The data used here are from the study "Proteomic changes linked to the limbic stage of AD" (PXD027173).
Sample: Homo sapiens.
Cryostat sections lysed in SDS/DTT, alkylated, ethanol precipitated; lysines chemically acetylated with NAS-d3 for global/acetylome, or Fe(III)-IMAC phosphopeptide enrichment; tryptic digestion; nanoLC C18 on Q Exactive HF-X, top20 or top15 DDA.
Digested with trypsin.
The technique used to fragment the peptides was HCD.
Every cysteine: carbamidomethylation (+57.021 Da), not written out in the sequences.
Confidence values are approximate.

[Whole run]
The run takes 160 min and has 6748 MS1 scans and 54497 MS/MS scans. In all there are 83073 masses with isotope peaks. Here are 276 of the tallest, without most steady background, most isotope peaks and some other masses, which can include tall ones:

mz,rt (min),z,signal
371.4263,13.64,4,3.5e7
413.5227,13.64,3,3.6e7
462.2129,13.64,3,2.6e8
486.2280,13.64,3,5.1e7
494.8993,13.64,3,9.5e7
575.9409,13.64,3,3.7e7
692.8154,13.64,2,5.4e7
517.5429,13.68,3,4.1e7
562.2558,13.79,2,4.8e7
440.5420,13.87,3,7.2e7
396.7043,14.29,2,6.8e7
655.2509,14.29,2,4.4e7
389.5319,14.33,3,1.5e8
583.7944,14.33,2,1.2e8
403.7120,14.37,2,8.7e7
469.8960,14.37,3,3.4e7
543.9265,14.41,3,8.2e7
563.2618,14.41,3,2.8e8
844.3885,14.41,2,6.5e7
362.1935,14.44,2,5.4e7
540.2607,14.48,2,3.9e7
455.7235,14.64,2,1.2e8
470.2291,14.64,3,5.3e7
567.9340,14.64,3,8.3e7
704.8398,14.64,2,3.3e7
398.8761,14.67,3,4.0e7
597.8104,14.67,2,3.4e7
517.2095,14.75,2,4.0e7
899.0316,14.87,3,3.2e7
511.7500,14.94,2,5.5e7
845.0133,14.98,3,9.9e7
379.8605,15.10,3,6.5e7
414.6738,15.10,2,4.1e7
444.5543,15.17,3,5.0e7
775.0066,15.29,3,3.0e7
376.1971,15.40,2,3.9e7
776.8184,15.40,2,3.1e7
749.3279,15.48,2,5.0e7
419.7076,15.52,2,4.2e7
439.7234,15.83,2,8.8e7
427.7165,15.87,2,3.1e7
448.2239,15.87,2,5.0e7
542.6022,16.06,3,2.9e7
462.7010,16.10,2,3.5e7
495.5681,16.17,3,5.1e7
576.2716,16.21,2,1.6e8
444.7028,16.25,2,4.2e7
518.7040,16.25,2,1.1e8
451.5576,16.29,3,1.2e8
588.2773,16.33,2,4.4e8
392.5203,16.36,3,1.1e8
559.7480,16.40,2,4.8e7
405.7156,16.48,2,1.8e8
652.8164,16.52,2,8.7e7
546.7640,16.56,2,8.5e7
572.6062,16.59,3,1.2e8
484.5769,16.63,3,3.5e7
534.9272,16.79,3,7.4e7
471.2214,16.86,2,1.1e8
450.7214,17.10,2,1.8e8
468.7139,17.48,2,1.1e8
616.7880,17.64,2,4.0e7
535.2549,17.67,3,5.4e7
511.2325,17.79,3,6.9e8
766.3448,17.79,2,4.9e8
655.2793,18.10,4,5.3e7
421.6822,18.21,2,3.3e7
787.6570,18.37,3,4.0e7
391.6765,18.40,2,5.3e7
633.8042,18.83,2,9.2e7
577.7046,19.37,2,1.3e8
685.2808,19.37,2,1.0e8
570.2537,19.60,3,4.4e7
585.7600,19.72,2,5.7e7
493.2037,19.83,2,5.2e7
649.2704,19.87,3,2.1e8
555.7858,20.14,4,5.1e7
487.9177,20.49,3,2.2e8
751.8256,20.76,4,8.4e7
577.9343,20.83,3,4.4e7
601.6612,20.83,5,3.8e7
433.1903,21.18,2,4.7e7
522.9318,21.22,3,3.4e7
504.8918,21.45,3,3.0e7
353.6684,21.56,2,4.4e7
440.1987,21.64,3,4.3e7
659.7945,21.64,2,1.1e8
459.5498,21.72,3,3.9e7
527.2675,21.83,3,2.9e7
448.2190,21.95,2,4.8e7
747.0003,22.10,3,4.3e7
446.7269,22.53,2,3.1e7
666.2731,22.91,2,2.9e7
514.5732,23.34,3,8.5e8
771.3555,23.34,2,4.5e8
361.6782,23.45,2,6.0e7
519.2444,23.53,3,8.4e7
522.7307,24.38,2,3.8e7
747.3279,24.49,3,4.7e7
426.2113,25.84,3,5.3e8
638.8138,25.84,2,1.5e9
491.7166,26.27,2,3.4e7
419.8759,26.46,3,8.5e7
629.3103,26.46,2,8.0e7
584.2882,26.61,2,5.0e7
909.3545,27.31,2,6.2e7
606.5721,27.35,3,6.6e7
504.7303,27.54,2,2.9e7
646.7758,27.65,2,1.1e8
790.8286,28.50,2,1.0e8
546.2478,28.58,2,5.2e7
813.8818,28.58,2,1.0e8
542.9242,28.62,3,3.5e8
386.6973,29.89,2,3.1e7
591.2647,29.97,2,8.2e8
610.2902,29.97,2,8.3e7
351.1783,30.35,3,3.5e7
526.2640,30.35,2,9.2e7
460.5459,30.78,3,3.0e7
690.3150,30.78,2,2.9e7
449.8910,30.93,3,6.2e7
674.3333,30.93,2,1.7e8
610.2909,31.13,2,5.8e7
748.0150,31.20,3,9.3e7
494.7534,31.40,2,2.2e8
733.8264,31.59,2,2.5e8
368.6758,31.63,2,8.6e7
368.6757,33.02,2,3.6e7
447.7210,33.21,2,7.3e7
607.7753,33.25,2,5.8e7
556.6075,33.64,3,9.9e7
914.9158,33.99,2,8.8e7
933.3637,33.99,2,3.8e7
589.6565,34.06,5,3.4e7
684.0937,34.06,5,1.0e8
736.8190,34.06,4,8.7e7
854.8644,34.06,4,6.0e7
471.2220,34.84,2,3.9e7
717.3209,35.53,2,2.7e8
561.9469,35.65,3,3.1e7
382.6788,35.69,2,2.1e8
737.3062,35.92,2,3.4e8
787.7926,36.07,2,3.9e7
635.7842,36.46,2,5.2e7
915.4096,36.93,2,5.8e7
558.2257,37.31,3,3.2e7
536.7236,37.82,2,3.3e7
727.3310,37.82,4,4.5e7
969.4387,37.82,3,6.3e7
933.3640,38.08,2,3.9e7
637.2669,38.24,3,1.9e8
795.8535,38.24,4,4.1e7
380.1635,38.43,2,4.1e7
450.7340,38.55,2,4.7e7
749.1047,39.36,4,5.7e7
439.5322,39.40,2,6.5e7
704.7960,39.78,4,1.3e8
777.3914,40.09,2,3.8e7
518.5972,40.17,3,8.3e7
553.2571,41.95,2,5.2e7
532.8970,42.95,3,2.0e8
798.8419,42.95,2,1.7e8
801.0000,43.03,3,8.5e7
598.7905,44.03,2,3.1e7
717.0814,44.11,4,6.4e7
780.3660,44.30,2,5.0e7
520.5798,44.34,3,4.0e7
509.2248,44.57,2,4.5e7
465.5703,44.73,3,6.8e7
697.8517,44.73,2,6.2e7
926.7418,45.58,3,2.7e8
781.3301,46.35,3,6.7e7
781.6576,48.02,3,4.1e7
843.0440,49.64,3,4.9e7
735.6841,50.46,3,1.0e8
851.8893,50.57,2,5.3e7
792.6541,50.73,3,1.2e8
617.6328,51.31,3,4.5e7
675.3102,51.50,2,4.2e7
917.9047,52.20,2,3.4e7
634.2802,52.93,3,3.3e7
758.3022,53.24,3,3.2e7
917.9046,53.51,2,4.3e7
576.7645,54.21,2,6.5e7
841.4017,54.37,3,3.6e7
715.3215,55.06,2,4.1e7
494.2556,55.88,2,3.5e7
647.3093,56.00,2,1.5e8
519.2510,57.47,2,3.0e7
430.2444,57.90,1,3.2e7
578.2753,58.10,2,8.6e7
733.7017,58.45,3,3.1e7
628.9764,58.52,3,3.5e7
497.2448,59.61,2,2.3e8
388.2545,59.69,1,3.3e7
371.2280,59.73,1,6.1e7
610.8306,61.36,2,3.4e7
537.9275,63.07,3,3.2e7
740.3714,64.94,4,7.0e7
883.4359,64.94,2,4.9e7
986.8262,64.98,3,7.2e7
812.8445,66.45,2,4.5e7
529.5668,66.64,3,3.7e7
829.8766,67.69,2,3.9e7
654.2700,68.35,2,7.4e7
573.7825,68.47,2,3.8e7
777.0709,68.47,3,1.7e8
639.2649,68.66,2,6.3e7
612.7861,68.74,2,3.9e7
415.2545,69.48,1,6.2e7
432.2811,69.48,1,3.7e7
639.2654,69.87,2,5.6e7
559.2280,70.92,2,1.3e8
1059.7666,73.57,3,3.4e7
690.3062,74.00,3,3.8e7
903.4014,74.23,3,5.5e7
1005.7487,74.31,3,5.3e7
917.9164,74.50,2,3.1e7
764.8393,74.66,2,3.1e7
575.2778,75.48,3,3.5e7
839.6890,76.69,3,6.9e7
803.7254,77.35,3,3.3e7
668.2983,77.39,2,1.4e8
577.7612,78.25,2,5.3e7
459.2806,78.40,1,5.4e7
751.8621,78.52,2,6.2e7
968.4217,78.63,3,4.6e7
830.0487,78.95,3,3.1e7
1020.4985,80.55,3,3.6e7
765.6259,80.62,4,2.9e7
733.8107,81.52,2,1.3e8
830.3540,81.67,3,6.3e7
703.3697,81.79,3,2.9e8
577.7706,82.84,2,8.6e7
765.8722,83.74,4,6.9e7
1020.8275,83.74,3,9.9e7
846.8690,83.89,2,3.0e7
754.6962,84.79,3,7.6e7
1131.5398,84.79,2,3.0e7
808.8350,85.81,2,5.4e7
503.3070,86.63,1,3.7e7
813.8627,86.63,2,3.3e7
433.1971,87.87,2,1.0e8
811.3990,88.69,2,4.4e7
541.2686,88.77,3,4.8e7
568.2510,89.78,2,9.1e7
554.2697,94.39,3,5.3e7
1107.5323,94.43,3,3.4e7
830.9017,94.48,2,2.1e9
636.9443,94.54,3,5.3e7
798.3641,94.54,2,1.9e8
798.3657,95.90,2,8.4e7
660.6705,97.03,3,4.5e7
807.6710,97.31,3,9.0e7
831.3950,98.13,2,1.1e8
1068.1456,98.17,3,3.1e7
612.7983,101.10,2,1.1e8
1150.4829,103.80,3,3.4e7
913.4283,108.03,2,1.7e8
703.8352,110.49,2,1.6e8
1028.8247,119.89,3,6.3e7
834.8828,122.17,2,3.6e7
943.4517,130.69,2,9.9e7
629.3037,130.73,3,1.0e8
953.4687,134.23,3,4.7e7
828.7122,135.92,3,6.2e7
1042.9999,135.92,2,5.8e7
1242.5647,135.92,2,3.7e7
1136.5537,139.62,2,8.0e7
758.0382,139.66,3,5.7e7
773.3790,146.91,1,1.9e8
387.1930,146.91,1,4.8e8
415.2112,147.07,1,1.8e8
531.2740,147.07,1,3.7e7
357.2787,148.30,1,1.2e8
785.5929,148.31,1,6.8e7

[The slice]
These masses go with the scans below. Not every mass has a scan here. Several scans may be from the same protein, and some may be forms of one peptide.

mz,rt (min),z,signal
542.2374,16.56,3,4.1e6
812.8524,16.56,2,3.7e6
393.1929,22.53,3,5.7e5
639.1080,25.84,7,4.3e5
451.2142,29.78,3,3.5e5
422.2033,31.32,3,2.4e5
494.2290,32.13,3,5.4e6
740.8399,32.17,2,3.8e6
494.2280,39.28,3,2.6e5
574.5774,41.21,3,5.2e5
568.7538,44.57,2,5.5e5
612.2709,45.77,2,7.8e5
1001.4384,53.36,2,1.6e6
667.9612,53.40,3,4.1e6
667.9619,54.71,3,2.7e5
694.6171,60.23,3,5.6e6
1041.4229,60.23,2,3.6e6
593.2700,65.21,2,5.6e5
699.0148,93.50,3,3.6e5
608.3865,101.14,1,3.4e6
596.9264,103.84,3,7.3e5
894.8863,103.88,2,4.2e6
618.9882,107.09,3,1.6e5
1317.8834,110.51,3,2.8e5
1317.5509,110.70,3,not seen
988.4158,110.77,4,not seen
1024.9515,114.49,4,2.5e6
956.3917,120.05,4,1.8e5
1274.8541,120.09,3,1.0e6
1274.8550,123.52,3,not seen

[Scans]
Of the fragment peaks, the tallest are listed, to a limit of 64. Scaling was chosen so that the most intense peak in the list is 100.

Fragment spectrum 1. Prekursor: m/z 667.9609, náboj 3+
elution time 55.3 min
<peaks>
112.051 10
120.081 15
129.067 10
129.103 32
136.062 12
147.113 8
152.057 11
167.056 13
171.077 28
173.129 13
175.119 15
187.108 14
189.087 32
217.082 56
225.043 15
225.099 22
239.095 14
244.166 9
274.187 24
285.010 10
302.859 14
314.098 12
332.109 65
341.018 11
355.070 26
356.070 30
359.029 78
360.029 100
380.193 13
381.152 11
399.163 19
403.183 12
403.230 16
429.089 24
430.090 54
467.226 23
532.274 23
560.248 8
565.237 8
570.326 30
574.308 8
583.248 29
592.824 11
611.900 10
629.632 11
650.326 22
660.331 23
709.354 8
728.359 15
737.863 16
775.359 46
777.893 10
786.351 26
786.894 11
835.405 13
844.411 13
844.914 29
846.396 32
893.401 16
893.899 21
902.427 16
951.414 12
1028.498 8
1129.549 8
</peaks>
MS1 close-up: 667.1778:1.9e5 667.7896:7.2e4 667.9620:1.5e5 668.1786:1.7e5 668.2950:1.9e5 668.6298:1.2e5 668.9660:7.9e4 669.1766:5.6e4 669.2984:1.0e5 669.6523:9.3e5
Assignment: TDDVSEKTS(+79.97)LADQEEVR (0.90) or TDDVSEKT(+79.97)SLADQEEVR (0.05)
These differ only in where the modification sits.
Protein: Phospholipid-transporting ATPase IA (ATP8A1, Q9Y2Q0)
Fragment ions, taking the likeliest candidate: 175.119: y1, 189.087: a2, 217.082: b2, 274.187: y2, 314.098: b3-H2O, 332.109: b3, 403.230: y3, 532.274: y4, 660.331: y5, 786.351: y13²⁺, 786.894: y14-H3PO4²⁺, 844.411: y15-H3PO4²⁺, 846.396: y7, 893.401: y15²⁺, 893.899: y15²⁺ M+1, 1028.498: y9-H3PO4

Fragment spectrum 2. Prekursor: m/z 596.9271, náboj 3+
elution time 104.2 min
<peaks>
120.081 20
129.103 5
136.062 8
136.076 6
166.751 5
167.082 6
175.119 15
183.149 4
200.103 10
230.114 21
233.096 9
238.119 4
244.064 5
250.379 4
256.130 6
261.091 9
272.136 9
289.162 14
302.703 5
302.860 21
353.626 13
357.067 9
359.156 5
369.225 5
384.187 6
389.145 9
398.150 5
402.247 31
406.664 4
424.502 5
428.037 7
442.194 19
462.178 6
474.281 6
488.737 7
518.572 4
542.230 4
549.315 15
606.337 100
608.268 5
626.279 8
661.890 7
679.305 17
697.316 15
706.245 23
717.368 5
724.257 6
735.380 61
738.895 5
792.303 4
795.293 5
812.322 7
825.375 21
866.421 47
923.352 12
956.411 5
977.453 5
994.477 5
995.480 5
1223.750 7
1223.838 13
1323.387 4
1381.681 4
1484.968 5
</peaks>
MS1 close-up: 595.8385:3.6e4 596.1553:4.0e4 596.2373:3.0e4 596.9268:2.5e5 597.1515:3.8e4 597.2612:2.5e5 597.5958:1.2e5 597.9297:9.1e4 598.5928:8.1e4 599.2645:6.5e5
Assignment: TQET(+79.97)PSAQMEGFLNR (0.95)
Protein: Spectrin beta chain, non-erythrocytic 1 (SPTBN1, Q01082)
Fragment ions: 120.081: imm(F), 175.119: y1, 200.103: int. AQ, 230.114: b2, 233.096: int. ME-CO, 238.119: int. PSA-H2O, 256.130: int. PSA, 261.091: int. ME, 272.136: y2-NH3, 289.162: y2, 359.156: b3, 384.187: int. PSAQ, 402.247: y3, 442.194: b4-H3PO4, 488.737: y8-H2O²⁺, 549.315: y4, 606.337: y5, 626.279: b6-H3PO4, 697.316: b7-H3PO4, 706.245: b6-H2O, 717.368: y6-H2O, 724.257: b6, 735.380: y6, 795.293: b7, 825.375: b8-H3PO4, 866.421: y7, 923.352: b8, 956.411: b9-H3PO4, 977.453: y8-NH3, 994.477: y8, 995.480: y8 M+1

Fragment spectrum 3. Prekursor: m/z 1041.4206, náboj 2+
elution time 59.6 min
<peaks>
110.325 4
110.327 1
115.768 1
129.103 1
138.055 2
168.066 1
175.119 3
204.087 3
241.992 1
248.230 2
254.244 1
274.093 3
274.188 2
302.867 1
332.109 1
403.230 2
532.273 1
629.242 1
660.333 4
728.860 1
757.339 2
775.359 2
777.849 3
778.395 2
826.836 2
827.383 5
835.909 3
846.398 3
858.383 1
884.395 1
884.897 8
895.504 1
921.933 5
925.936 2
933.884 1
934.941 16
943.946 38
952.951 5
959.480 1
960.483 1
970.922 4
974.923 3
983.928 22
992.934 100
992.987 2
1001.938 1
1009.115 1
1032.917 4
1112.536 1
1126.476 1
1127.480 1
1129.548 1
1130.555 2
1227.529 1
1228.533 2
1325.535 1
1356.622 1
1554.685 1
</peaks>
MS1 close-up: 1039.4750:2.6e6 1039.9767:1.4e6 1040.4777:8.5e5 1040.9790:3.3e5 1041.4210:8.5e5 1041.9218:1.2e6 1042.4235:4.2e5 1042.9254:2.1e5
Relative to scan 1, this peptide measures about 79.97 Da heavier. The peaks in common include scan 1's b3, y1, y2, y3, y4, y5 and y7.
Assignment: TDDVS(+79.97)EKTS(+79.97)LADQEEVR (0.85) or T(+79.97)DDVSEKTS(+79.97)LADQEEVR (0.05)
These differ only in where the modification sits.
Protein: Phospholipid-transporting ATPase IA (ATP8A1, Q9Y2Q0)
Fragment ions, taking the likeliest candidate: 175.119: y1, 274.188: y2, 332.109: b3, 403.230: y3, 532.273: y4, 629.242: b6-H3PO4, 660.333: y5, 757.339: b7-H3PO4, 775.359: y6, 846.398: y7, 858.383: b8-H3PO4, 884.395: y15-H3PO4²⁺, 959.480: y8, 960.483: y8 M+1, 1126.476: y9, 1127.480: y9 M+1, 1129.548: y10-H3PO4, 1227.529: y10

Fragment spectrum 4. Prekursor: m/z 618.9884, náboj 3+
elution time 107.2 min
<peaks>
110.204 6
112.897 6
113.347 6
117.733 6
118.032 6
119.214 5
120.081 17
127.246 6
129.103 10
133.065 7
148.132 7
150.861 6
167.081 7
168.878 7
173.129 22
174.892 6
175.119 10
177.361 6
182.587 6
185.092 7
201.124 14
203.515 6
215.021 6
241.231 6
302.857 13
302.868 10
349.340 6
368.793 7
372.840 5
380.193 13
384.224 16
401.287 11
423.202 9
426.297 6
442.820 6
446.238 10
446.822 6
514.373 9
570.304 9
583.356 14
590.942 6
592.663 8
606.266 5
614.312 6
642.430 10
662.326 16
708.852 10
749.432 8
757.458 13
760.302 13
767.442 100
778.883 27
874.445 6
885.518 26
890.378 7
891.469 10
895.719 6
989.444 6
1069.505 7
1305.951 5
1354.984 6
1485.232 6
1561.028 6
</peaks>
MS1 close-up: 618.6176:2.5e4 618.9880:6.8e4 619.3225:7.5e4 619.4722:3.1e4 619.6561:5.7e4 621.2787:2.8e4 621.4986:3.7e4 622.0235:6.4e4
Assignment: LDGHGT(+79.97)VPLGADQILLR (0.99)
Protein: Phospholipid-transporting ATPase IA (ATP8A1, Q9Y2Q0)
Fragment ions: 175.119: y1, 201.124: a2, 380.193: b8-H3PO4²⁺, 401.287: y3, 423.202: b4, 514.373: y4, 642.430: y5, 662.326: b7-H3PO4, 757.458: y6, 760.302: b7, 885.518: y8

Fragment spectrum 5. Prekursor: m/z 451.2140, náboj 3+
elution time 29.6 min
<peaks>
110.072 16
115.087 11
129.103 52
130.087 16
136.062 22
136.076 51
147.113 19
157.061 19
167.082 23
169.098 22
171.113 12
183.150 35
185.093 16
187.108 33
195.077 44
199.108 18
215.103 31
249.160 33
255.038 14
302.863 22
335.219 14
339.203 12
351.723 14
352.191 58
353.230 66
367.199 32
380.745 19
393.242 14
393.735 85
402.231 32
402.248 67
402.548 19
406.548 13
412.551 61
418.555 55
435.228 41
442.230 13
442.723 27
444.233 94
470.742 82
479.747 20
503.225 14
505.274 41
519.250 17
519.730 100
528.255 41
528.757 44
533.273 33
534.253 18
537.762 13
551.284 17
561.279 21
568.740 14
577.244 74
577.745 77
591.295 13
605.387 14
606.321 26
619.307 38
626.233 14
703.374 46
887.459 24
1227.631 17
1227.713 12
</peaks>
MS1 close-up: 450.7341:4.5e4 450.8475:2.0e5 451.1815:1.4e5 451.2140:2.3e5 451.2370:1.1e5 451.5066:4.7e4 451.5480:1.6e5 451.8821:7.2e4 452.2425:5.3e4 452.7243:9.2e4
Assignment: SS(+79.97)PIPSPTSDRK (0.60) or S(+79.97)SPIPSPTSDRK (0.35)
These differ only in where the modification sits.
Protein: Spectrin beta chain, non-erythrocytic 1 (SPTBN1, Q01082)
Fragment ions, taking the likeliest candidate: 129.103: y1-H2O, 130.087: y1-NH3, 147.113: y1, 157.061: b2-H3PO4, 255.038: b2, 352.191: y6²⁺, 367.199: b4-H3PO4, 418.555: parent-H3PO4³⁺, 435.228: y8-H2O²⁺, 444.233: y8²⁺, 505.274: y4, 551.284: b6-H3PO4, 606.321: y5, 703.374: y6, 887.459: y8

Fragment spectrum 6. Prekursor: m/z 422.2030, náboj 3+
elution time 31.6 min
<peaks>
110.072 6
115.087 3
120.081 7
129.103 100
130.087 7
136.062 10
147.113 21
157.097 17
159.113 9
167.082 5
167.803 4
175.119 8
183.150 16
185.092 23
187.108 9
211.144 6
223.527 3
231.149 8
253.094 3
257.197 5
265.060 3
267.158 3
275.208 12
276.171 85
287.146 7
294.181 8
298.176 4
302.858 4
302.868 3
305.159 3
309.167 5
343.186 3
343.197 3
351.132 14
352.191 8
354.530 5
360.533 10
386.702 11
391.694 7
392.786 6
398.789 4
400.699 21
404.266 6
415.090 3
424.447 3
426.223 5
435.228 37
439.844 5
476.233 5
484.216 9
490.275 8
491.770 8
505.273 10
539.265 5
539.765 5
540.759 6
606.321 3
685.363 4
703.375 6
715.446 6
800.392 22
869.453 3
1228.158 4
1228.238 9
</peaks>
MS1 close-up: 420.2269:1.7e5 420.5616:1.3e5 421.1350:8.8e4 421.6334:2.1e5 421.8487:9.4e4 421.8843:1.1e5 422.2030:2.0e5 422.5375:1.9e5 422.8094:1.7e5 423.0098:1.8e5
Assignment: SPIPS(+79.97)PTSDRK (0.99)
Protein: Spectrin beta chain, non-erythrocytic 1 (SPTBN1, Q01082)
Fragment ions: 129.103: y1-H2O, 130.087: y1-NH3, 147.113: y1, 157.097: a2, 167.082: b2-H2O, 185.092: b2, 298.176: b3, 343.186: y6-H2O²⁺, 352.191: y6²⁺, 386.702: y7-H3PO4²⁺, 435.228: y8-H3PO4²⁺, 484.216: y8²⁺, 491.770: y9-H3PO4²⁺, 505.273: y4, 540.759: y9²⁺, 606.321: y5, 685.363: y6-H2O, 703.375: y6, 869.453: y8-H3PO4

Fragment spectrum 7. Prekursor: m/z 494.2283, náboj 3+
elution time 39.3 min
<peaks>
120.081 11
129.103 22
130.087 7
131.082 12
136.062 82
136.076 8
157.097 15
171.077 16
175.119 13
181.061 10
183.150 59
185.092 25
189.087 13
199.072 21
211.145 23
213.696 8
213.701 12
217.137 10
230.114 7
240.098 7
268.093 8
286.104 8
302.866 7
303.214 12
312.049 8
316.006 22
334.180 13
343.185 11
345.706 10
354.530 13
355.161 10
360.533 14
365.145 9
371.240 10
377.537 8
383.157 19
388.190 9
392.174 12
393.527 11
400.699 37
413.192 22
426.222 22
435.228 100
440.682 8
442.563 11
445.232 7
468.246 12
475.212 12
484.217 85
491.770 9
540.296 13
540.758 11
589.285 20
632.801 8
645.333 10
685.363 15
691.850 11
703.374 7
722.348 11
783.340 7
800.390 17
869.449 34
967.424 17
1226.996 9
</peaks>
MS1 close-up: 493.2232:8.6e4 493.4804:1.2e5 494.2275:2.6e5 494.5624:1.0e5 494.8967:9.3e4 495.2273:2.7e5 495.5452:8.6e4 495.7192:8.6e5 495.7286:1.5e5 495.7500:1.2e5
Assignment: ESSPIPSPTS(+79.97)DRK (0.60) or ESSPIPSPT(+79.97)SDRK (0.40)
These differ only in where the modification sits.
Protein: Spectrin beta chain, non-erythrocytic 1 (SPTBN1, Q01082)
Fragment ions, taking the likeliest candidate: 129.103: y1-H2O, 130.087: y1-NH3, 189.087: a2, 199.072: b2-H2O, 286.104: b3-H2O, 303.214: y2, 343.185: y6-H3PO4²⁺, 383.157: b4-H2O, 392.174: y6²⁺, 435.228: y8-H3PO4²⁺, 475.212: y8-H2O²⁺, 484.217: y8²⁺, 491.770: y9-H3PO4²⁺, 540.296: y10-H3PO4²⁺, 540.758: y9²⁺, 589.285: y10²⁺, 632.801: y11²⁺, 685.363: y6-H3PO4, 783.340: y6, 869.449: y8-H3PO4, 967.424: y8

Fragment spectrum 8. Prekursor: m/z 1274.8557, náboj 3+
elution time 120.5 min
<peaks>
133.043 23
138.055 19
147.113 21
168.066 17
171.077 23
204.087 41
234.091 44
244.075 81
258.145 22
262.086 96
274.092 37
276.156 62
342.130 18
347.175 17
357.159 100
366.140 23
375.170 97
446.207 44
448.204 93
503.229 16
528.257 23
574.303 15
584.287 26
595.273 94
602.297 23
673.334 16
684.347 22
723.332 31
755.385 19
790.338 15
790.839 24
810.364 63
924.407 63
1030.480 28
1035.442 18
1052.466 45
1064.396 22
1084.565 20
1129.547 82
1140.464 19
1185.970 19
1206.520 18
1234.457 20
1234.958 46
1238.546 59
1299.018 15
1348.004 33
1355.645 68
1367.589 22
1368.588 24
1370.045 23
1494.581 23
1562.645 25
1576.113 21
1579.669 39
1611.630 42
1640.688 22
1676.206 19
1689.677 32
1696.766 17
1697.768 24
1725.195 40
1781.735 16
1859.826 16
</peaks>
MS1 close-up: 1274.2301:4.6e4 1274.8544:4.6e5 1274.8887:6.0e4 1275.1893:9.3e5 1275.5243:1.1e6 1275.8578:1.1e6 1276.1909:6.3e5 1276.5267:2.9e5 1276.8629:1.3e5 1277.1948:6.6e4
Assignment: CTIAGVAYGHVPEPEDYGCS(+79.97)PDEWQNSQFGDEK (0.98)
Protein: Phospholipid-transporting ATPase IA (ATP8A1, Q9Y2Q0)
Fragment ions: 133.043: a1, 147.113: y1, 234.091: a2, 244.075: b2-H2O, 258.145: y2-H2O, 262.086: b2, 276.156: y2, 342.130: int. PED, 347.175: a3, 357.159: b3-H2O, 375.170: b3, 446.207: b4, 448.204: y4, 503.229: b5, 574.303: a6, 584.287: b6-H2O, 595.273: y5, 602.297: b6, 673.334: b7, 723.332: y6, 790.338: y13²⁺, 790.839: y13²⁺ M+1, 810.364: y7, 924.407: y8, 1030.480: b10, 1035.442: y9-NH3, 1052.466: y9, 1129.547: b11, 1234.457: y20²⁺, 1234.958: y20²⁺ M+1, 1238.546: y10, 1355.645: b13, 1367.589: y11, 1368.588: y11 M+1, 1562.645: y13-NH3, 1579.669: y13, 1696.766: b16, 1697.768: b16 M+1, 1859.826: b17

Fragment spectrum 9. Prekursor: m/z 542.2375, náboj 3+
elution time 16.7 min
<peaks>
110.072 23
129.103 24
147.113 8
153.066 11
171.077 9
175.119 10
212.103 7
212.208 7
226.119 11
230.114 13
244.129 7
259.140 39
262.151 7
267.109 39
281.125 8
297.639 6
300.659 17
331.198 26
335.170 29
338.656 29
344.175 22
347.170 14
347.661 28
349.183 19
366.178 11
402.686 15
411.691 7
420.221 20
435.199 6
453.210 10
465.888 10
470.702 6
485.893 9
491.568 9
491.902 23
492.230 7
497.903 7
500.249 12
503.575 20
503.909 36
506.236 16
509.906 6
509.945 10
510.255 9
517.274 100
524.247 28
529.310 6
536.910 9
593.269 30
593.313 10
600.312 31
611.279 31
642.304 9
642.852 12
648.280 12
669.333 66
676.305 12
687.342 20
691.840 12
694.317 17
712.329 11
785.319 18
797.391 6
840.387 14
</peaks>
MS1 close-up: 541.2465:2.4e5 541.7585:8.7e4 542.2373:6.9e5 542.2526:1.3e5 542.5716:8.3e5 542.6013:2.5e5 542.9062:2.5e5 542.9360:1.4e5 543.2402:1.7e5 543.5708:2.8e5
Assignment: HEVSASTQST(+79.97)PASSR (0.98)
Protein: Spectrin beta chain, non-erythrocytic 1 (SPTBN1, Q01082)
Fragment ions: 110.072: imm(H), 175.119: y1, 212.103: int. TQ-H2O, 230.114: int. TQ, 259.140: y5²⁺, 262.151: y2, 267.109: b2, 300.659: y6-H3PO4²⁺, 344.175: y7-H3PO4²⁺, 347.661: b7-H2O²⁺, 349.183: y3, 366.178: b3, 411.691: b8-H2O²⁺, 420.221: y4, 435.199: b4-H2O, 453.210: b4, 500.249: y5-NH3, 506.236: b5-H2O, 517.274: y5, 524.247: b5, 593.269: b6-H2O, 600.312: y6-H3PO4, 611.279: b6, 687.342: y7-H3PO4, 694.317: b7-H2O, 712.329: b7, 785.319: y7, 840.387: b8

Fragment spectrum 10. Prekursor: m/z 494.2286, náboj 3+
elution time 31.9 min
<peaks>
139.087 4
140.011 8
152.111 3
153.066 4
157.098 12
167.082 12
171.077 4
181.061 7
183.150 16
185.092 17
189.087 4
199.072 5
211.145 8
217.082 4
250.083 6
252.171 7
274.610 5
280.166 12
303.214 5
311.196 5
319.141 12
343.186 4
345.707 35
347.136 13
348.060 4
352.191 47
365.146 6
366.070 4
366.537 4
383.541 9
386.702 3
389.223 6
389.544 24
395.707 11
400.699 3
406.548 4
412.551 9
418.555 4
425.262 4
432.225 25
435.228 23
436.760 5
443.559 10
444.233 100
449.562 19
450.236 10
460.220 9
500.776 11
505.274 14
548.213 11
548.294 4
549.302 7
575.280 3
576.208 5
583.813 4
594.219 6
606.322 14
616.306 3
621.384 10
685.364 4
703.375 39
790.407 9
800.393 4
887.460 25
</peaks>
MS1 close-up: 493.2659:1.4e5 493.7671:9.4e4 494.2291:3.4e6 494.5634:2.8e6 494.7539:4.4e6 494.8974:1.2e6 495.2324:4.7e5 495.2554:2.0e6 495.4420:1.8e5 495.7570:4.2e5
Relative to scan 6, the neutral mass is about 216.08 Da heavier. The peaks in common include that scan's y4, y5, y6 and y6²⁺.
Assignment: ESS(+79.97)PIPSPTSDRK (0.98)
Protein: Spectrin beta chain, non-erythrocytic 1 (SPTBN1, Q01082)
Fragment ions: 152.111: y2²⁺, 157.098: int. PS-CO, 167.082: int. PS-H2O, 183.150: int. PI-CO, 185.092: int. PS, 189.087: a2, 199.072: b2-H2O, 211.145: int. PI, 217.082: b2, 303.214: y2, 343.186: y6-H2O²⁺, 352.191: y6²⁺, 366.070: b3-H2O, 366.537: y10³⁺, 386.702: y7-H2O²⁺, 395.707: y7²⁺, 435.228: y8-H2O²⁺, 444.233: y8²⁺, 500.776: y9²⁺, 505.274: y4, 549.302: y10²⁺, 576.208: b5-H2O, 583.813: y11-H3PO4²⁺, 594.219: b5, 606.322: y5, 685.364: y6-H2O, 703.375: y6, 790.407: y7, 887.460: y8

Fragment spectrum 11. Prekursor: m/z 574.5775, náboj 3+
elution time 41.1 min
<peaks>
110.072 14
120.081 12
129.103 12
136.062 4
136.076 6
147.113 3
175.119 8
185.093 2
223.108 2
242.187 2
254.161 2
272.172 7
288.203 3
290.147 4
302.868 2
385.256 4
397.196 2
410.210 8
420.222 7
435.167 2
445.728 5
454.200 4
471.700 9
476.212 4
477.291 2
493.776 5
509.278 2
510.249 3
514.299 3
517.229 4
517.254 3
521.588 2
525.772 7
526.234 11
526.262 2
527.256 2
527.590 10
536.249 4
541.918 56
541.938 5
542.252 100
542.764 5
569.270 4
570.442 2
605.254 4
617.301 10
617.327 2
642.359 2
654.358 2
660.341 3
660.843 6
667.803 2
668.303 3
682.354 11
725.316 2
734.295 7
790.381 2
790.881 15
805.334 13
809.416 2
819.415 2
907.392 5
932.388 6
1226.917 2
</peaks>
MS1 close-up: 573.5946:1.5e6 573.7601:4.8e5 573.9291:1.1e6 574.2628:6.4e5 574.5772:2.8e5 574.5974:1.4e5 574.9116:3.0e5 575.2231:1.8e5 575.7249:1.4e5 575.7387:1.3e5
Assignment: S(+79.97)RN(+0.98)DLIHAEEGEDR (0.80)
Protein: Voltage-dependent N-type calcium channel subunit alpha-1B (CACNA1B, Q00975), if the peptide is right
Fragment ions: 110.072: imm(H), 175.119: y1, 290.147: y2, 410.210: b7-H3PO4²⁺, 445.728: b8-H3PO4²⁺, 471.700: y8²⁺, 476.212: y4, 510.249: b9-H3PO4²⁺, 541.918: parent-H3PO4³⁺, 542.252: parent-H3PO4³⁺ M+1, 569.270: b5-H3PO4, 605.254: y5, 667.803: b12-H3PO4²⁺, 668.303: b12-H3PO4²⁺ M+1, 682.354: b6-H3PO4, 725.316: b13-H3PO4²⁺, 734.295: y6, 805.334: y7, 819.415: b7-H3PO4

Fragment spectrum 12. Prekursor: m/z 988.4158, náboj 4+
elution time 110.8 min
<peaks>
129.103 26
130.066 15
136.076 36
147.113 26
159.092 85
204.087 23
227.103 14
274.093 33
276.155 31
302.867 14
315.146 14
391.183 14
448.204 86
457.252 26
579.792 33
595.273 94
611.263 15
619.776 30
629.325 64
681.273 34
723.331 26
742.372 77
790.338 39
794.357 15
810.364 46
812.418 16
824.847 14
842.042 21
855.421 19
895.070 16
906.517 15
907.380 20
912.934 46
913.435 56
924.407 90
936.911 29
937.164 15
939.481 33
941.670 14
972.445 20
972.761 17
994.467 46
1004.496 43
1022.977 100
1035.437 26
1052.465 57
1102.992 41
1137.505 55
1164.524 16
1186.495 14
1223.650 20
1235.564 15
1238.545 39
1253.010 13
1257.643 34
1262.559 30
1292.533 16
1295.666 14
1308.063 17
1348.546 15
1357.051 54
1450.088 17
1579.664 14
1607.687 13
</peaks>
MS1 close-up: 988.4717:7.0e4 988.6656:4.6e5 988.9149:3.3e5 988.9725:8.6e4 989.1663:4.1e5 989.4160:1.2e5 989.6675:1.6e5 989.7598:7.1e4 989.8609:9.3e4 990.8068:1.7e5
Compared with scan 8, this peptide measures about 128.09 Da heavier. Recurring here: scan 8's y5, y6, y7, y8, y9, y10, y13 and y13²⁺. Moved by the same mass: that scan's b11 to 1257.643 (b12 here).
Assignment: KCTIAGVAYGHVPEPEDYGCS(+79.97)PDEWQNSQFGDEK (0.99)
Protein: Phospholipid-transporting ATPase IA (ATP8A1, Q9Y2Q0)
Fragment ions: 129.103: y1-H2O, 136.076: imm(Y), 147.113: y1, 159.092: imm(W), 227.103: int. PE, 276.155: y2, 315.146: int. WQ, 391.183: y3, 448.204: y4, 579.792: b11²⁺, 595.273: y5, 611.263: y10-NH3²⁺, 619.776: y10²⁺, 629.325: b12²⁺, 723.331: y6, 742.372: b14²⁺, 790.338: y13²⁺, 810.364: y7, 824.847: y14-H3PO4²⁺, 855.421: b16²⁺, 907.380: y8-NH3, 912.934: b17²⁺, 913.435: b17²⁺ M+1, 924.407: y8, 994.467: b18²⁺, 1004.496: b10-NH3, 1022.977: b19²⁺, 1035.437: y9-NH3, 1052.465: y9, 1102.992: b20²⁺, 1137.505: b21-H3PO4²⁺, 1186.495: b21²⁺, 1238.545: y10, 1257.643: b12, 1292.533: b23²⁺, 1308.063: b24-H3PO4²⁺, 1348.546: b24-NH3²⁺, 1357.051: b24²⁺, 1450.088: b25²⁺, 1579.664: y13

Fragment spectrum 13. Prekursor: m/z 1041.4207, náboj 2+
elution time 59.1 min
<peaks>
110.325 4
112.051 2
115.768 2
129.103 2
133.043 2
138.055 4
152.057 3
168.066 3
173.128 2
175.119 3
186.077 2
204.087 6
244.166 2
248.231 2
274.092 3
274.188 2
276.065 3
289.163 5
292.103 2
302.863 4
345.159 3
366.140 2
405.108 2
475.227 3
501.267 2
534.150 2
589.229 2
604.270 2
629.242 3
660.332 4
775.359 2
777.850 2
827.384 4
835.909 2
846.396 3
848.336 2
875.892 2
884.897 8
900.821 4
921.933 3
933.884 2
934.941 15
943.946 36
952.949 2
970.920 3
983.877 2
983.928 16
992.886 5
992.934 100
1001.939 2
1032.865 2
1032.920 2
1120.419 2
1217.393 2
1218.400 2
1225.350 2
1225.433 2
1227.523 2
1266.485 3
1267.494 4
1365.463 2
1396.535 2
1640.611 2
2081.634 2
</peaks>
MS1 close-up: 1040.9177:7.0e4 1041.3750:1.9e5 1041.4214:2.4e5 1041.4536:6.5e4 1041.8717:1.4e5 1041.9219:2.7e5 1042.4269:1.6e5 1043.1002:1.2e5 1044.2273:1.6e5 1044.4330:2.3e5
The same precursor as scan 3. A modification may sit on another residue here, which would move the fragments between the two sites. The peaks in common include scan 3's y1, y2, y5, y6, y7 and y10.
Assignment: T(+79.97)DDVSEKTS(+79.97)LADQEEVR (0.60) or T(+79.97)DDVSEKT(+79.97)SLADQEEVR (0.25)
These differ only in where the modification sits.
Protein: Phospholipid-transporting ATPase IA (ATP8A1, Q9Y2Q0)
Fragment ions, taking the likeliest candidate: 175.119: y1, 274.188: y2, 629.242: b6-H3PO4, 660.332: y5, 775.359: y6, 846.396: y7, 1227.523: y10

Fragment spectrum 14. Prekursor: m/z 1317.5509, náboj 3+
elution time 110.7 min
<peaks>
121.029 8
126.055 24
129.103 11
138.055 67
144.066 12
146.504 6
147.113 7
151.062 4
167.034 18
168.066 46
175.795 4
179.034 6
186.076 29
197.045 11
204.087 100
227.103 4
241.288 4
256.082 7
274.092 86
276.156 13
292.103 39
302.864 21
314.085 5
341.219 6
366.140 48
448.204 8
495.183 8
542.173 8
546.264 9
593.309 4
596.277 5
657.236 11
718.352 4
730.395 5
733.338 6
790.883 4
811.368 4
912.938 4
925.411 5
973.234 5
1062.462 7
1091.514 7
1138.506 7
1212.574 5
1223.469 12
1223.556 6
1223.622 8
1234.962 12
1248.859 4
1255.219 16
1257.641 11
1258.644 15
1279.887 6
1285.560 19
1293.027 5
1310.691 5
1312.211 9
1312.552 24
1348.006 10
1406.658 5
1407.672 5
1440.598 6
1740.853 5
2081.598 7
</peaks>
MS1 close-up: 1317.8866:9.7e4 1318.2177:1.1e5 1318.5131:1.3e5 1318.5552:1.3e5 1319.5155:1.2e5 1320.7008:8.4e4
Assignment: KCTIAGVAYGHVPEPEDYGCSPDEWQNS(+79.97)QFGDEK (0.45) or KCTIAGVAYGHVPEPEDYGCS(+79.97)PDEWQNSQFGDEK (0.10) or KCTIAGVAYGHVPEPEDY(+79.97)GCSPDEWQNSQFGDEK (0.05)
These differ only in where the modification sits.
Protein: Phospholipid-transporting ATPase IA (ATP8A1, Q9Y2Q0), if the peptide is right
Fragment ions, taking the likeliest candidate: 129.103: y1-H2O, 147.113: y1, 276.156: y2, 448.204: y4, 730.395: b7, 912.938: b17²⁺, 1257.641: b12, 1258.644: b12 M+1

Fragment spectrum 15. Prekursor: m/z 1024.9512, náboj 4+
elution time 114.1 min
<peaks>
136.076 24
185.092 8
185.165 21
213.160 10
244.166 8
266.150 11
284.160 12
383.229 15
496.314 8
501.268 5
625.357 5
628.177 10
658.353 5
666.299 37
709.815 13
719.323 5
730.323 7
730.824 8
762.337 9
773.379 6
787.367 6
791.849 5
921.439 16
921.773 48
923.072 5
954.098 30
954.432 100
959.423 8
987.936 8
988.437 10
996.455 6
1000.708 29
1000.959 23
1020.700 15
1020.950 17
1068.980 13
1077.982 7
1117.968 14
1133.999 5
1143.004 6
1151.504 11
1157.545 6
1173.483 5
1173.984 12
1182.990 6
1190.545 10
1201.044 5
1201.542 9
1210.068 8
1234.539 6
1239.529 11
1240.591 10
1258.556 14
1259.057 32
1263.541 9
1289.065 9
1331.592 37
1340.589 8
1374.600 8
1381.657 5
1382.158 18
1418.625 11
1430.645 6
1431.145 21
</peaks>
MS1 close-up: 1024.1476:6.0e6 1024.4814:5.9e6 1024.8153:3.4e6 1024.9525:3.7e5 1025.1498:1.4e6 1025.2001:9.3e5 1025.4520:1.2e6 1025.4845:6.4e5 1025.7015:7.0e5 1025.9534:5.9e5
Assignment: unidentified

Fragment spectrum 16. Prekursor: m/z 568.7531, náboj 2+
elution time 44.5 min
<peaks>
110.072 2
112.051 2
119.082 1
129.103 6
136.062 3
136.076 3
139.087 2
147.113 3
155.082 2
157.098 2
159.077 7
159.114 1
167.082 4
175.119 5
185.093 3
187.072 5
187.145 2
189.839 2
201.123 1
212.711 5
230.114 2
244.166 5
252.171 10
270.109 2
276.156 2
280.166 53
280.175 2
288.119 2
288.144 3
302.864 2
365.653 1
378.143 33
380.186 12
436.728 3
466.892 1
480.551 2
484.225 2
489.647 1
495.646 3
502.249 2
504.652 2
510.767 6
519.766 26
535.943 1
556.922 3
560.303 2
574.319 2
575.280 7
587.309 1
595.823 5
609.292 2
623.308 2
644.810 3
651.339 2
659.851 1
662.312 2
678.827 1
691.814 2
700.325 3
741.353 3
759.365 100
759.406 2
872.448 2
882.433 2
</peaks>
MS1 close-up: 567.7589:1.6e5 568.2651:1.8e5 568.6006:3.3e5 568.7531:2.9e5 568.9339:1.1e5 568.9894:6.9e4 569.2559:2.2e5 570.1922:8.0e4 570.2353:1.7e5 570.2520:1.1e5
Assignment: S(+79.97)PIPSPTSDR (0.99)
Protein: Spectrin beta chain, non-erythrocytic 1 (SPTBN1, Q01082)
Fragment ions: 157.098: int. PS-CO, 167.082: b2-H3PO4, 175.119: y1, 185.093: int. PS, 280.166: b3-H3PO4, 288.144: y5²⁺, 378.143: b3, 380.186: y7²⁺, 436.728: y8²⁺, 519.766: parent-H3PO4²⁺, 575.280: y5, 662.312: y6, 741.353: y7-H2O, 759.365: y7, 872.448: y8

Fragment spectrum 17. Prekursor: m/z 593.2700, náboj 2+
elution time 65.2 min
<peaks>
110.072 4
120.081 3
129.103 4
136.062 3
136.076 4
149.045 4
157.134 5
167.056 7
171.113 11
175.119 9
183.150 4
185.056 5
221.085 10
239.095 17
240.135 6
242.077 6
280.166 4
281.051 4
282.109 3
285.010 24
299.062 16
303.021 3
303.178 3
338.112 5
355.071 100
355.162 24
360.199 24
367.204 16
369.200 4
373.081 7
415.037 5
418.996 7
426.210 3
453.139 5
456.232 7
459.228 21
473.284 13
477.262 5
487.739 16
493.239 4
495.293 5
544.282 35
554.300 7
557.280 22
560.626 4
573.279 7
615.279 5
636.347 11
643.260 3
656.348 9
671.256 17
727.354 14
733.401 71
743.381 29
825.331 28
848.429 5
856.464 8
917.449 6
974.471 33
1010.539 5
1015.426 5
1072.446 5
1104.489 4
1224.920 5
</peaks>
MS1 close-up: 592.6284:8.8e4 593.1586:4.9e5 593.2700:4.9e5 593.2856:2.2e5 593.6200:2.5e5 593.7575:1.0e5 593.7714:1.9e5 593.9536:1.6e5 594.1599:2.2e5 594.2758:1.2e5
Assignment: IGS(+79.97)DPYLGQR (0.99)
Protein: Voltage-dependent N-type calcium channel subunit alpha-1B (CACNA1B, Q00975)
Fragment ions: 136.076: imm(Y), 171.113: b2, 175.119: y1, 240.135: b3-H3PO4, 303.178: y2, 338.112: b3, 355.162: b4-H3PO4, 360.199: y3, 367.204: y6²⁺, 453.139: b4, 459.228: y8-H3PO4²⁺, 473.284: y4, 487.739: y9-H3PO4²⁺, 544.282: parent-H3PO4²⁺, 615.279: b6-H3PO4, 636.347: y5, 733.401: y6, 848.429: y7, 917.449: y8-H3PO4, 974.471: y9-H3PO4, 1015.426: y8, 1072.446: y9

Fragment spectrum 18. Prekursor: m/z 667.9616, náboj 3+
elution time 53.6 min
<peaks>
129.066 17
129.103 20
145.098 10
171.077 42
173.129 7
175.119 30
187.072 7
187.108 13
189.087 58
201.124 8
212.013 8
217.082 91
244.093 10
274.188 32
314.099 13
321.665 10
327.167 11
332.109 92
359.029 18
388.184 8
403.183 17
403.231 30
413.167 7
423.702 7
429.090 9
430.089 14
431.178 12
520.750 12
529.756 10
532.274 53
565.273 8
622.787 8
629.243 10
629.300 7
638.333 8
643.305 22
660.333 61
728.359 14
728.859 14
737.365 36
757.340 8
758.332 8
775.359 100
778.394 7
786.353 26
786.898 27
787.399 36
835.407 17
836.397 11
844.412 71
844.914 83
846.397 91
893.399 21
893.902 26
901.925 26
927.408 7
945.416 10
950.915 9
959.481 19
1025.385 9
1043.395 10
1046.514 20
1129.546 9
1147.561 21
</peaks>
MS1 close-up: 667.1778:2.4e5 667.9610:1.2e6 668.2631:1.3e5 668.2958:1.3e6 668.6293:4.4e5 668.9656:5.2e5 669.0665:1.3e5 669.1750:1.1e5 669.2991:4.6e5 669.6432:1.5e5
Same precursor as scan 1, but 2 min earlier. A modification may sit on another residue here, which would move the fragments between the two sites. Recurring here: scan 1's y1, y2, y3, y4, y5, y7, y13²⁺ and y15²⁺.
Assignment: TDDVS(+79.97)EKTSLADQEEVR (0.99)
Protein: Phospholipid-transporting ATPase IA (ATP8A1, Q9Y2Q0)
Fragment ions: 173.129: int. SL-CO, 175.119: y1, 187.072: int. AD, 189.087: a2, 201.124: int. SL, 217.082: b2, 244.093: int. DQ, 274.188: y2, 314.099: b3-H2O, 321.665: y5-H2O²⁺, 332.109: b3, 388.184: y6²⁺, 403.183: a4, 403.231: y3, 413.167: b4-H2O, 423.702: y7²⁺, 431.178: b4, 529.756: b10-H3PO4²⁺, 532.274: y4, 565.273: b11-H3PO4²⁺, 622.787: b12-H3PO4²⁺, 629.243: b6-H3PO4, 638.333: y11²⁺, 643.305: y5-NH3, 660.333: y5, 737.365: y13-H3PO4²⁺, 757.340: b7-H3PO4, 758.332: y6-NH3, 775.359: y6, 786.353: y13²⁺, 786.898: y14-H3PO4²⁺, 787.399: y14-H3PO4²⁺ M+1, 844.412: y15-H3PO4²⁺, 844.914: y15-H3PO4²⁺ M+1, 846.397: y7, 893.399: y15²⁺, 893.902: y15²⁺ M+1, 901.925: y16-H3PO4²⁺, 945.416: b9-H3PO4, 950.915: y16²⁺, 959.481: y8, 1025.385: b9-H2O, 1043.395: b9, 1046.514: y9, 1129.546: b11-H3PO4, 1147.561: y10

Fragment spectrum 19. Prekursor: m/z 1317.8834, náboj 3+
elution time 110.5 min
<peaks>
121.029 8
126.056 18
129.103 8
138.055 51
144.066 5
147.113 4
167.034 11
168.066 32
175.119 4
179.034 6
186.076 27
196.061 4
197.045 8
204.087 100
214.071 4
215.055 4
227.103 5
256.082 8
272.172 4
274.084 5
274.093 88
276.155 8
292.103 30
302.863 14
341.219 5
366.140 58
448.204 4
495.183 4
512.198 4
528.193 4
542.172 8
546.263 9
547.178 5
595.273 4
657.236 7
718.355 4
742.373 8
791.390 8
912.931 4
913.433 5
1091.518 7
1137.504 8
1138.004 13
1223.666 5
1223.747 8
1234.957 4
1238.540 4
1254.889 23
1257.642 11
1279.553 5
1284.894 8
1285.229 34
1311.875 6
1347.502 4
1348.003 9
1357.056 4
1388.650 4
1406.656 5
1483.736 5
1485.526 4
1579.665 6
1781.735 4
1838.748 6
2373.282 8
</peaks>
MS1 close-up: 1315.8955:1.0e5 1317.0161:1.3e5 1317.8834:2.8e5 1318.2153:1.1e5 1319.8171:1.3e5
Assignment: KCTIAGVAYGHVPEPEDYGCS(+79.97)PDEWQNSQFGDEK selected as M+1 (0.85)
Protein: Phospholipid-transporting ATPase IA (ATP8A1, Q9Y2Q0)
Fragment ions: 129.103: y1-H2O, 147.113: y1, 276.155: y2, 448.204: y4, 595.273: y5, 742.373: b14²⁺, 912.931: b17²⁺, 913.433: b17²⁺ M+1, 1137.504: b21-H3PO4²⁺, 1138.004: b21-H3PO4²⁺ M+1, 1238.540: y10, 1257.642: b12, 1284.894: parent-H3PO4³⁺, 1285.229: parent-H3PO4³⁺ M+1, 1311.875: parent-NH3³⁺, 1347.502: y22²⁺, 1348.003: y22²⁺ M+1, 1357.056: b24²⁺, 1483.736: b14, 1579.665: y13

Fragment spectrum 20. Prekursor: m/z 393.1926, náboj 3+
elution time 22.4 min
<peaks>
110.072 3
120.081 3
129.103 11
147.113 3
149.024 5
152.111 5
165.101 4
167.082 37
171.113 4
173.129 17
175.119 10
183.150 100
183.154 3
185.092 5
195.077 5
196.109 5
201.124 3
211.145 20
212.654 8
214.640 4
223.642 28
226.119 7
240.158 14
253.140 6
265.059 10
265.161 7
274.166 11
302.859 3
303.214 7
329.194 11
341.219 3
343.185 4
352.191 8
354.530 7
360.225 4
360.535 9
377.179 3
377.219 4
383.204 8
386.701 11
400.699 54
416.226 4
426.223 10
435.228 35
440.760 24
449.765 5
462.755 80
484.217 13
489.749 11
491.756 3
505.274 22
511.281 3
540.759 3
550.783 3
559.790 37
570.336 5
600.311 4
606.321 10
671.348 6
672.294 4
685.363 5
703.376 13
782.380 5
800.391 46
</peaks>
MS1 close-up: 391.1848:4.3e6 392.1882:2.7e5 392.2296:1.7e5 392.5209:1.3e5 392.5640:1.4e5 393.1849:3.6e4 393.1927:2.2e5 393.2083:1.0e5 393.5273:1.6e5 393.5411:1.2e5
Against scan 6, this peptide measures about 87.03 Da lighter. The peaks in common include that scan's y1, y4, y5, y6, y6²⁺, y8²⁺ and y9²⁺. Moved by the same mass: that scan's b3 to 211.145 (b2 here).
Assignment: PIPS(+79.97)PTSDRK (0.99)
Protein: Spectrin beta chain, non-erythrocytic 1 (SPTBN1, Q01082)
Fragment ions: 129.103: y1-H2O, 147.113: y1, 152.111: y2²⁺, 183.150: a2, 211.145: b2, 253.140: y4²⁺, 303.214: y2, 343.185: y6-H2O²⁺, 352.191: y6²⁺, 360.535: parent-H3PO4³⁺, 377.219: b4-H3PO4, 386.701: y7-H3PO4²⁺, 435.228: y8-H3PO4²⁺, 484.217: y8²⁺, 505.274: y4, 540.759: y9²⁺, 606.321: y5, 685.363: y6-H2O, 703.376: y6

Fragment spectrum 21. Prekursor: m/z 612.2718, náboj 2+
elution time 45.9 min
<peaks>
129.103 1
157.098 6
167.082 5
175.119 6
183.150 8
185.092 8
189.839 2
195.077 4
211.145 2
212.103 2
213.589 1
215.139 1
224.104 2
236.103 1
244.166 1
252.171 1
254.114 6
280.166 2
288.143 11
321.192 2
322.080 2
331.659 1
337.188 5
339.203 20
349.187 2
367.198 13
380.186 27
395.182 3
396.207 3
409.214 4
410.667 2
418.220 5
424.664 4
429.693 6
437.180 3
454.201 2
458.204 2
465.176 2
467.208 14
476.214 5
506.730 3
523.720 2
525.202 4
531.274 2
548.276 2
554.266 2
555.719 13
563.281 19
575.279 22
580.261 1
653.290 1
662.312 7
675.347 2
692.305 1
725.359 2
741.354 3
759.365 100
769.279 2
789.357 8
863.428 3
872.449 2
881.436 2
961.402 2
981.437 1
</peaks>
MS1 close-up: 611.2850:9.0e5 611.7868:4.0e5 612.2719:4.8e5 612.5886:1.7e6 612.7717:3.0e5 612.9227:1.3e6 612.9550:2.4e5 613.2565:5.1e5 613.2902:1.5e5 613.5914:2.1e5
Relative to scan 16, the neutral mass is about 87.04 Da heavier. Recurring here: scan 16's y1, y5, y5²⁺, y6, y7, y7²⁺ and y8. Shifted by that mass: scan 16's b3 to 465.176 (b4 here).
Assignment: SS(+79.97)PIPSPTSDR (0.90) or S(+79.97)SPIPSPTSDR (0.10)
These differ only in where the modification sits.
Protein: Spectrin beta chain, non-erythrocytic 1 (SPTBN1, Q01082)
Fragment ions, taking the likeliest candidate: 157.098: int. PS-CO, 167.082: int. PS-H2O, 175.119: y1, 183.150: int. PI-CO, 185.092: int. PS, 211.145: int. PI, 254.114: b3-H3PO4, 288.143: y5²⁺, 331.659: y6²⁺, 367.198: b4-H3PO4, 380.186: y7²⁺, 437.180: a4, 465.176: b4, 563.281: parent-H3PO4²⁺, 575.279: y5, 662.312: y6, 741.354: y7-H2O, 759.365: y7, 872.449: y8

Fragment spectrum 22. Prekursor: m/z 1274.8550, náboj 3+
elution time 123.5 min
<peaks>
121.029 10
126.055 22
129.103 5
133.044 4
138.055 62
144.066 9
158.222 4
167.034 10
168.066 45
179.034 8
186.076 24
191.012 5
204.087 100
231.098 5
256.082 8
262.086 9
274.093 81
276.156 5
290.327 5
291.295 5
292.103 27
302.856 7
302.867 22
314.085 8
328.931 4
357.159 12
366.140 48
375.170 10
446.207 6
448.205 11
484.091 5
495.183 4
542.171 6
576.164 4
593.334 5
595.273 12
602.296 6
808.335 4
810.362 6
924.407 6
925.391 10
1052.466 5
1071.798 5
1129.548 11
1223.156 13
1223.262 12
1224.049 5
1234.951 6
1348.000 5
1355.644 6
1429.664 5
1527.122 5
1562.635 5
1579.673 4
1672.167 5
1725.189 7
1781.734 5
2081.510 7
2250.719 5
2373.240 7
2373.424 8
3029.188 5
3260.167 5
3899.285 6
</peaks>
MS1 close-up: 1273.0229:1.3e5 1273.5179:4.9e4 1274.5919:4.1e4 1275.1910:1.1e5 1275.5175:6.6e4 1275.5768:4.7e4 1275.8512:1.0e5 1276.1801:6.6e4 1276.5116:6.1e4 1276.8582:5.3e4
Same precursor as scan 8, but 3 min later. Shared peaks include that scan's b13, y2, y4, y5, y7, y8, y9 and y13.
Assignment: CTIAGVAYGHVPEPEDYGCS(+79.97)PDEWQNSQFGDEK (0.75) or CTIAGVAYGHVPEPEDY(+79.97)GCSPDEWQNSQFGDEK (0.10)
These differ only in where the modification sits.
Protein: Phospholipid-transporting ATPase IA (ATP8A1, Q9Y2Q0)
Fragment ions, taking the likeliest candidate: 129.103: y1-H2O, 133.044: a1, 262.086: b2, 276.156: y2, 357.159: b3-H2O, 375.170: b3, 446.207: b4, 448.205: y4, 595.273: y5, 602.296: b6, 810.362: y7, 924.407: y8, 1052.466: y9, 1129.548: b11, 1355.644: b13, 1562.635: y13-NH3, 1579.673: y13

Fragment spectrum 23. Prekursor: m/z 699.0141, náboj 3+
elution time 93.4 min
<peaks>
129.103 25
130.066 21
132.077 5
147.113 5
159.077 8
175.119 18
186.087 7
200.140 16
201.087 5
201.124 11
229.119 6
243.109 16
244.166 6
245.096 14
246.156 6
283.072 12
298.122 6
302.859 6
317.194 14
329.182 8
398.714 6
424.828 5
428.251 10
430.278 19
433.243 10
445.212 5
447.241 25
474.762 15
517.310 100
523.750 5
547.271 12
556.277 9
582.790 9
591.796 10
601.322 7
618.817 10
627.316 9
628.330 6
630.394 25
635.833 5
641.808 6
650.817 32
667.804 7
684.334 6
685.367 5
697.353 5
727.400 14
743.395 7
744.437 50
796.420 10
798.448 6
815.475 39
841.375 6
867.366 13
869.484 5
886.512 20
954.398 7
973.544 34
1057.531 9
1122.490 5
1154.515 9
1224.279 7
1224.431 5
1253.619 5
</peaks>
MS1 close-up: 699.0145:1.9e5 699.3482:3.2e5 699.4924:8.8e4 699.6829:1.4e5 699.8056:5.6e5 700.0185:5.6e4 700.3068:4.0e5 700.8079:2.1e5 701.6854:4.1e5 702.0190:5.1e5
Assignment: AKEVAEVS(+79.97)PMSAANISIAAR (0.99)
Protein: Voltage-dependent N-type calcium channel subunit alpha-1B (CACNA1B, Q00975)
Fragment ions: 159.077: int. SA, 175.119: y1, 186.087: int. AN, 200.140: b2, 201.087: int. AE, 201.124: int. IS, 229.119: int. EV, 246.156: y2, 317.194: y3, 329.182: b3, 398.714: b8-H3PO4²⁺, 428.251: b4, 430.278: y4, 447.241: b9-H3PO4²⁺, 517.310: y5, 556.277: b11-H3PO4²⁺, 591.796: b12-H3PO4²⁺, 601.322: y12²⁺, 627.316: b13-H3PO4²⁺, 628.330: b6, 630.394: y6, 635.833: y13-H3PO4²⁺, 684.334: b14-H3PO4²⁺, 685.367: y14-H3PO4²⁺, 727.400: b7, 744.437: y7, 796.420: b8-H3PO4, 798.448: y8-NH3, 815.475: y8, 869.484: y9-NH3, 886.512: y9, 973.544: y10, 1122.490: b10, 1253.619: b13-H3PO4

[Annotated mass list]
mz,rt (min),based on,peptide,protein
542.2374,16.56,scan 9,HEVSASTQST(+79.97)PASSR,SPTBN1
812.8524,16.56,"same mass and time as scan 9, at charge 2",HEVSASTQST(+79.97)PASSR,SPTBN1
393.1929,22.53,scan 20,PIPS(+79.97)PTSDRK,SPTBN1
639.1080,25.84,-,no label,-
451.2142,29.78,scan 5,SS(+79.97)PIPSPTSDRK (site uncertain),SPTBN1
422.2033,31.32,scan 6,SPIPS(+79.97)PTSDRK,SPTBN1
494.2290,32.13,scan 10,ESS(+79.97)PIPSPTSDRK,SPTBN1
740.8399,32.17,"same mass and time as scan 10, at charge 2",ESS(+79.97)PIPSPTSDRK,SPTBN1
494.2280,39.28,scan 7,ESSPIPSPTS(+79.97)DRK (site uncertain),SPTBN1
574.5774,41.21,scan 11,S(+79.97)RN(+0.98)DLIHAEEGEDR (uncertain),"CACNA1B, if the peptide is right"
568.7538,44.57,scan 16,S(+79.97)PIPSPTSDR,SPTBN1
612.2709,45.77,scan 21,SS(+79.97)PIPSPTSDR (site uncertain),SPTBN1
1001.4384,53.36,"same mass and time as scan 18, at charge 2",TDDVS(+79.97)EKTSLADQEEVR,ATP8A1
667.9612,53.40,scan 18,TDDVS(+79.97)EKTSLADQEEVR,ATP8A1
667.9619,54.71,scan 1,TDDVSEKTS(+79.97)LADQEEVR (site uncertain),ATP8A1
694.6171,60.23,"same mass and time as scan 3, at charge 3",TDDVS(+79.97)EKTS(+79.97)LADQEEVR (site uncertain),ATP8A1
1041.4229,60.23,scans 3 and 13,TDDVS(+79.97)EKTS(+79.97)LADQEEVR (site uncertain),ATP8A1
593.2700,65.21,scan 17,IGS(+79.97)DPYLGQR,CACNA1B
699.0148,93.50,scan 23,AKEVAEVS(+79.97)PMSAANISIAAR,CACNA1B
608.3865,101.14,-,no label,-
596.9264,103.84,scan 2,TQET(+79.97)PSAQMEGFLNR,SPTBN1
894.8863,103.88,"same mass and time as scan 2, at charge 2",TQET(+79.97)PSAQMEGFLNR,SPTBN1
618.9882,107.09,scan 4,LDGHGT(+79.97)VPLGADQILLR,ATP8A1
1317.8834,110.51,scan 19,KCTIAGVAYGHVPEPEDYGCS(+79.97)PDEWQNSQFGDEK selected as M+1,ATP8A1
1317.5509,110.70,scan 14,KCTIAGVAYGHVPEPEDYGCSPDEWQNS(+79.97)QFGDEK (only a guess),"ATP8A1, if the peptide is right"
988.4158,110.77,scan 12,KCTIAGVAYGHVPEPEDYGCS(+79.97)PDEWQNSQFGDEK,ATP8A1
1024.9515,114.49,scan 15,no label,-
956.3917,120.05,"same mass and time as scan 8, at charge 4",CTIAGVAYGHVPEPEDYGCS(+79.97)PDEWQNSQFGDEK,ATP8A1
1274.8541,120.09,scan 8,CTIAGVAYGHVPEPEDYGCS(+79.97)PDEWQNSQFGDEK,ATP8A1
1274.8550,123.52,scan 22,CTIAGVAYGHVPEPEDYGCS(+79.97)PDEWQNSQFGDEK (site uncertain),ATP8A1

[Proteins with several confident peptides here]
- Scans 1, 3, 4, 8, 12, 13, 18, 19 and 22: 4 peptides of Phospholipid-transporting ATPase IA (ATP8A1, Q9Y2Q0). These scans cover residues 21-37, 237-253 and 423-456 of its 1164 residues. Scan 14 may belong here too.
- Scans 2, 5, 6, 7, 9, 10, 16, 20 and 21: 8 peptides of Spectrin beta chain, non-erythrocytic 1 (SPTBN1, Q01082). These scans cover residues 2163-2175, 2192-2206 and 2311-2325 of its 2364 residues.
- Scans 17 and 23: 2 peptides of Voltage-dependent N-type calcium channel subunit alpha-1B (CACNA1B, Q00975). These scans cover residues 738-757 and 2254-2263 of its 2339 residues. Scan 11 may belong here too.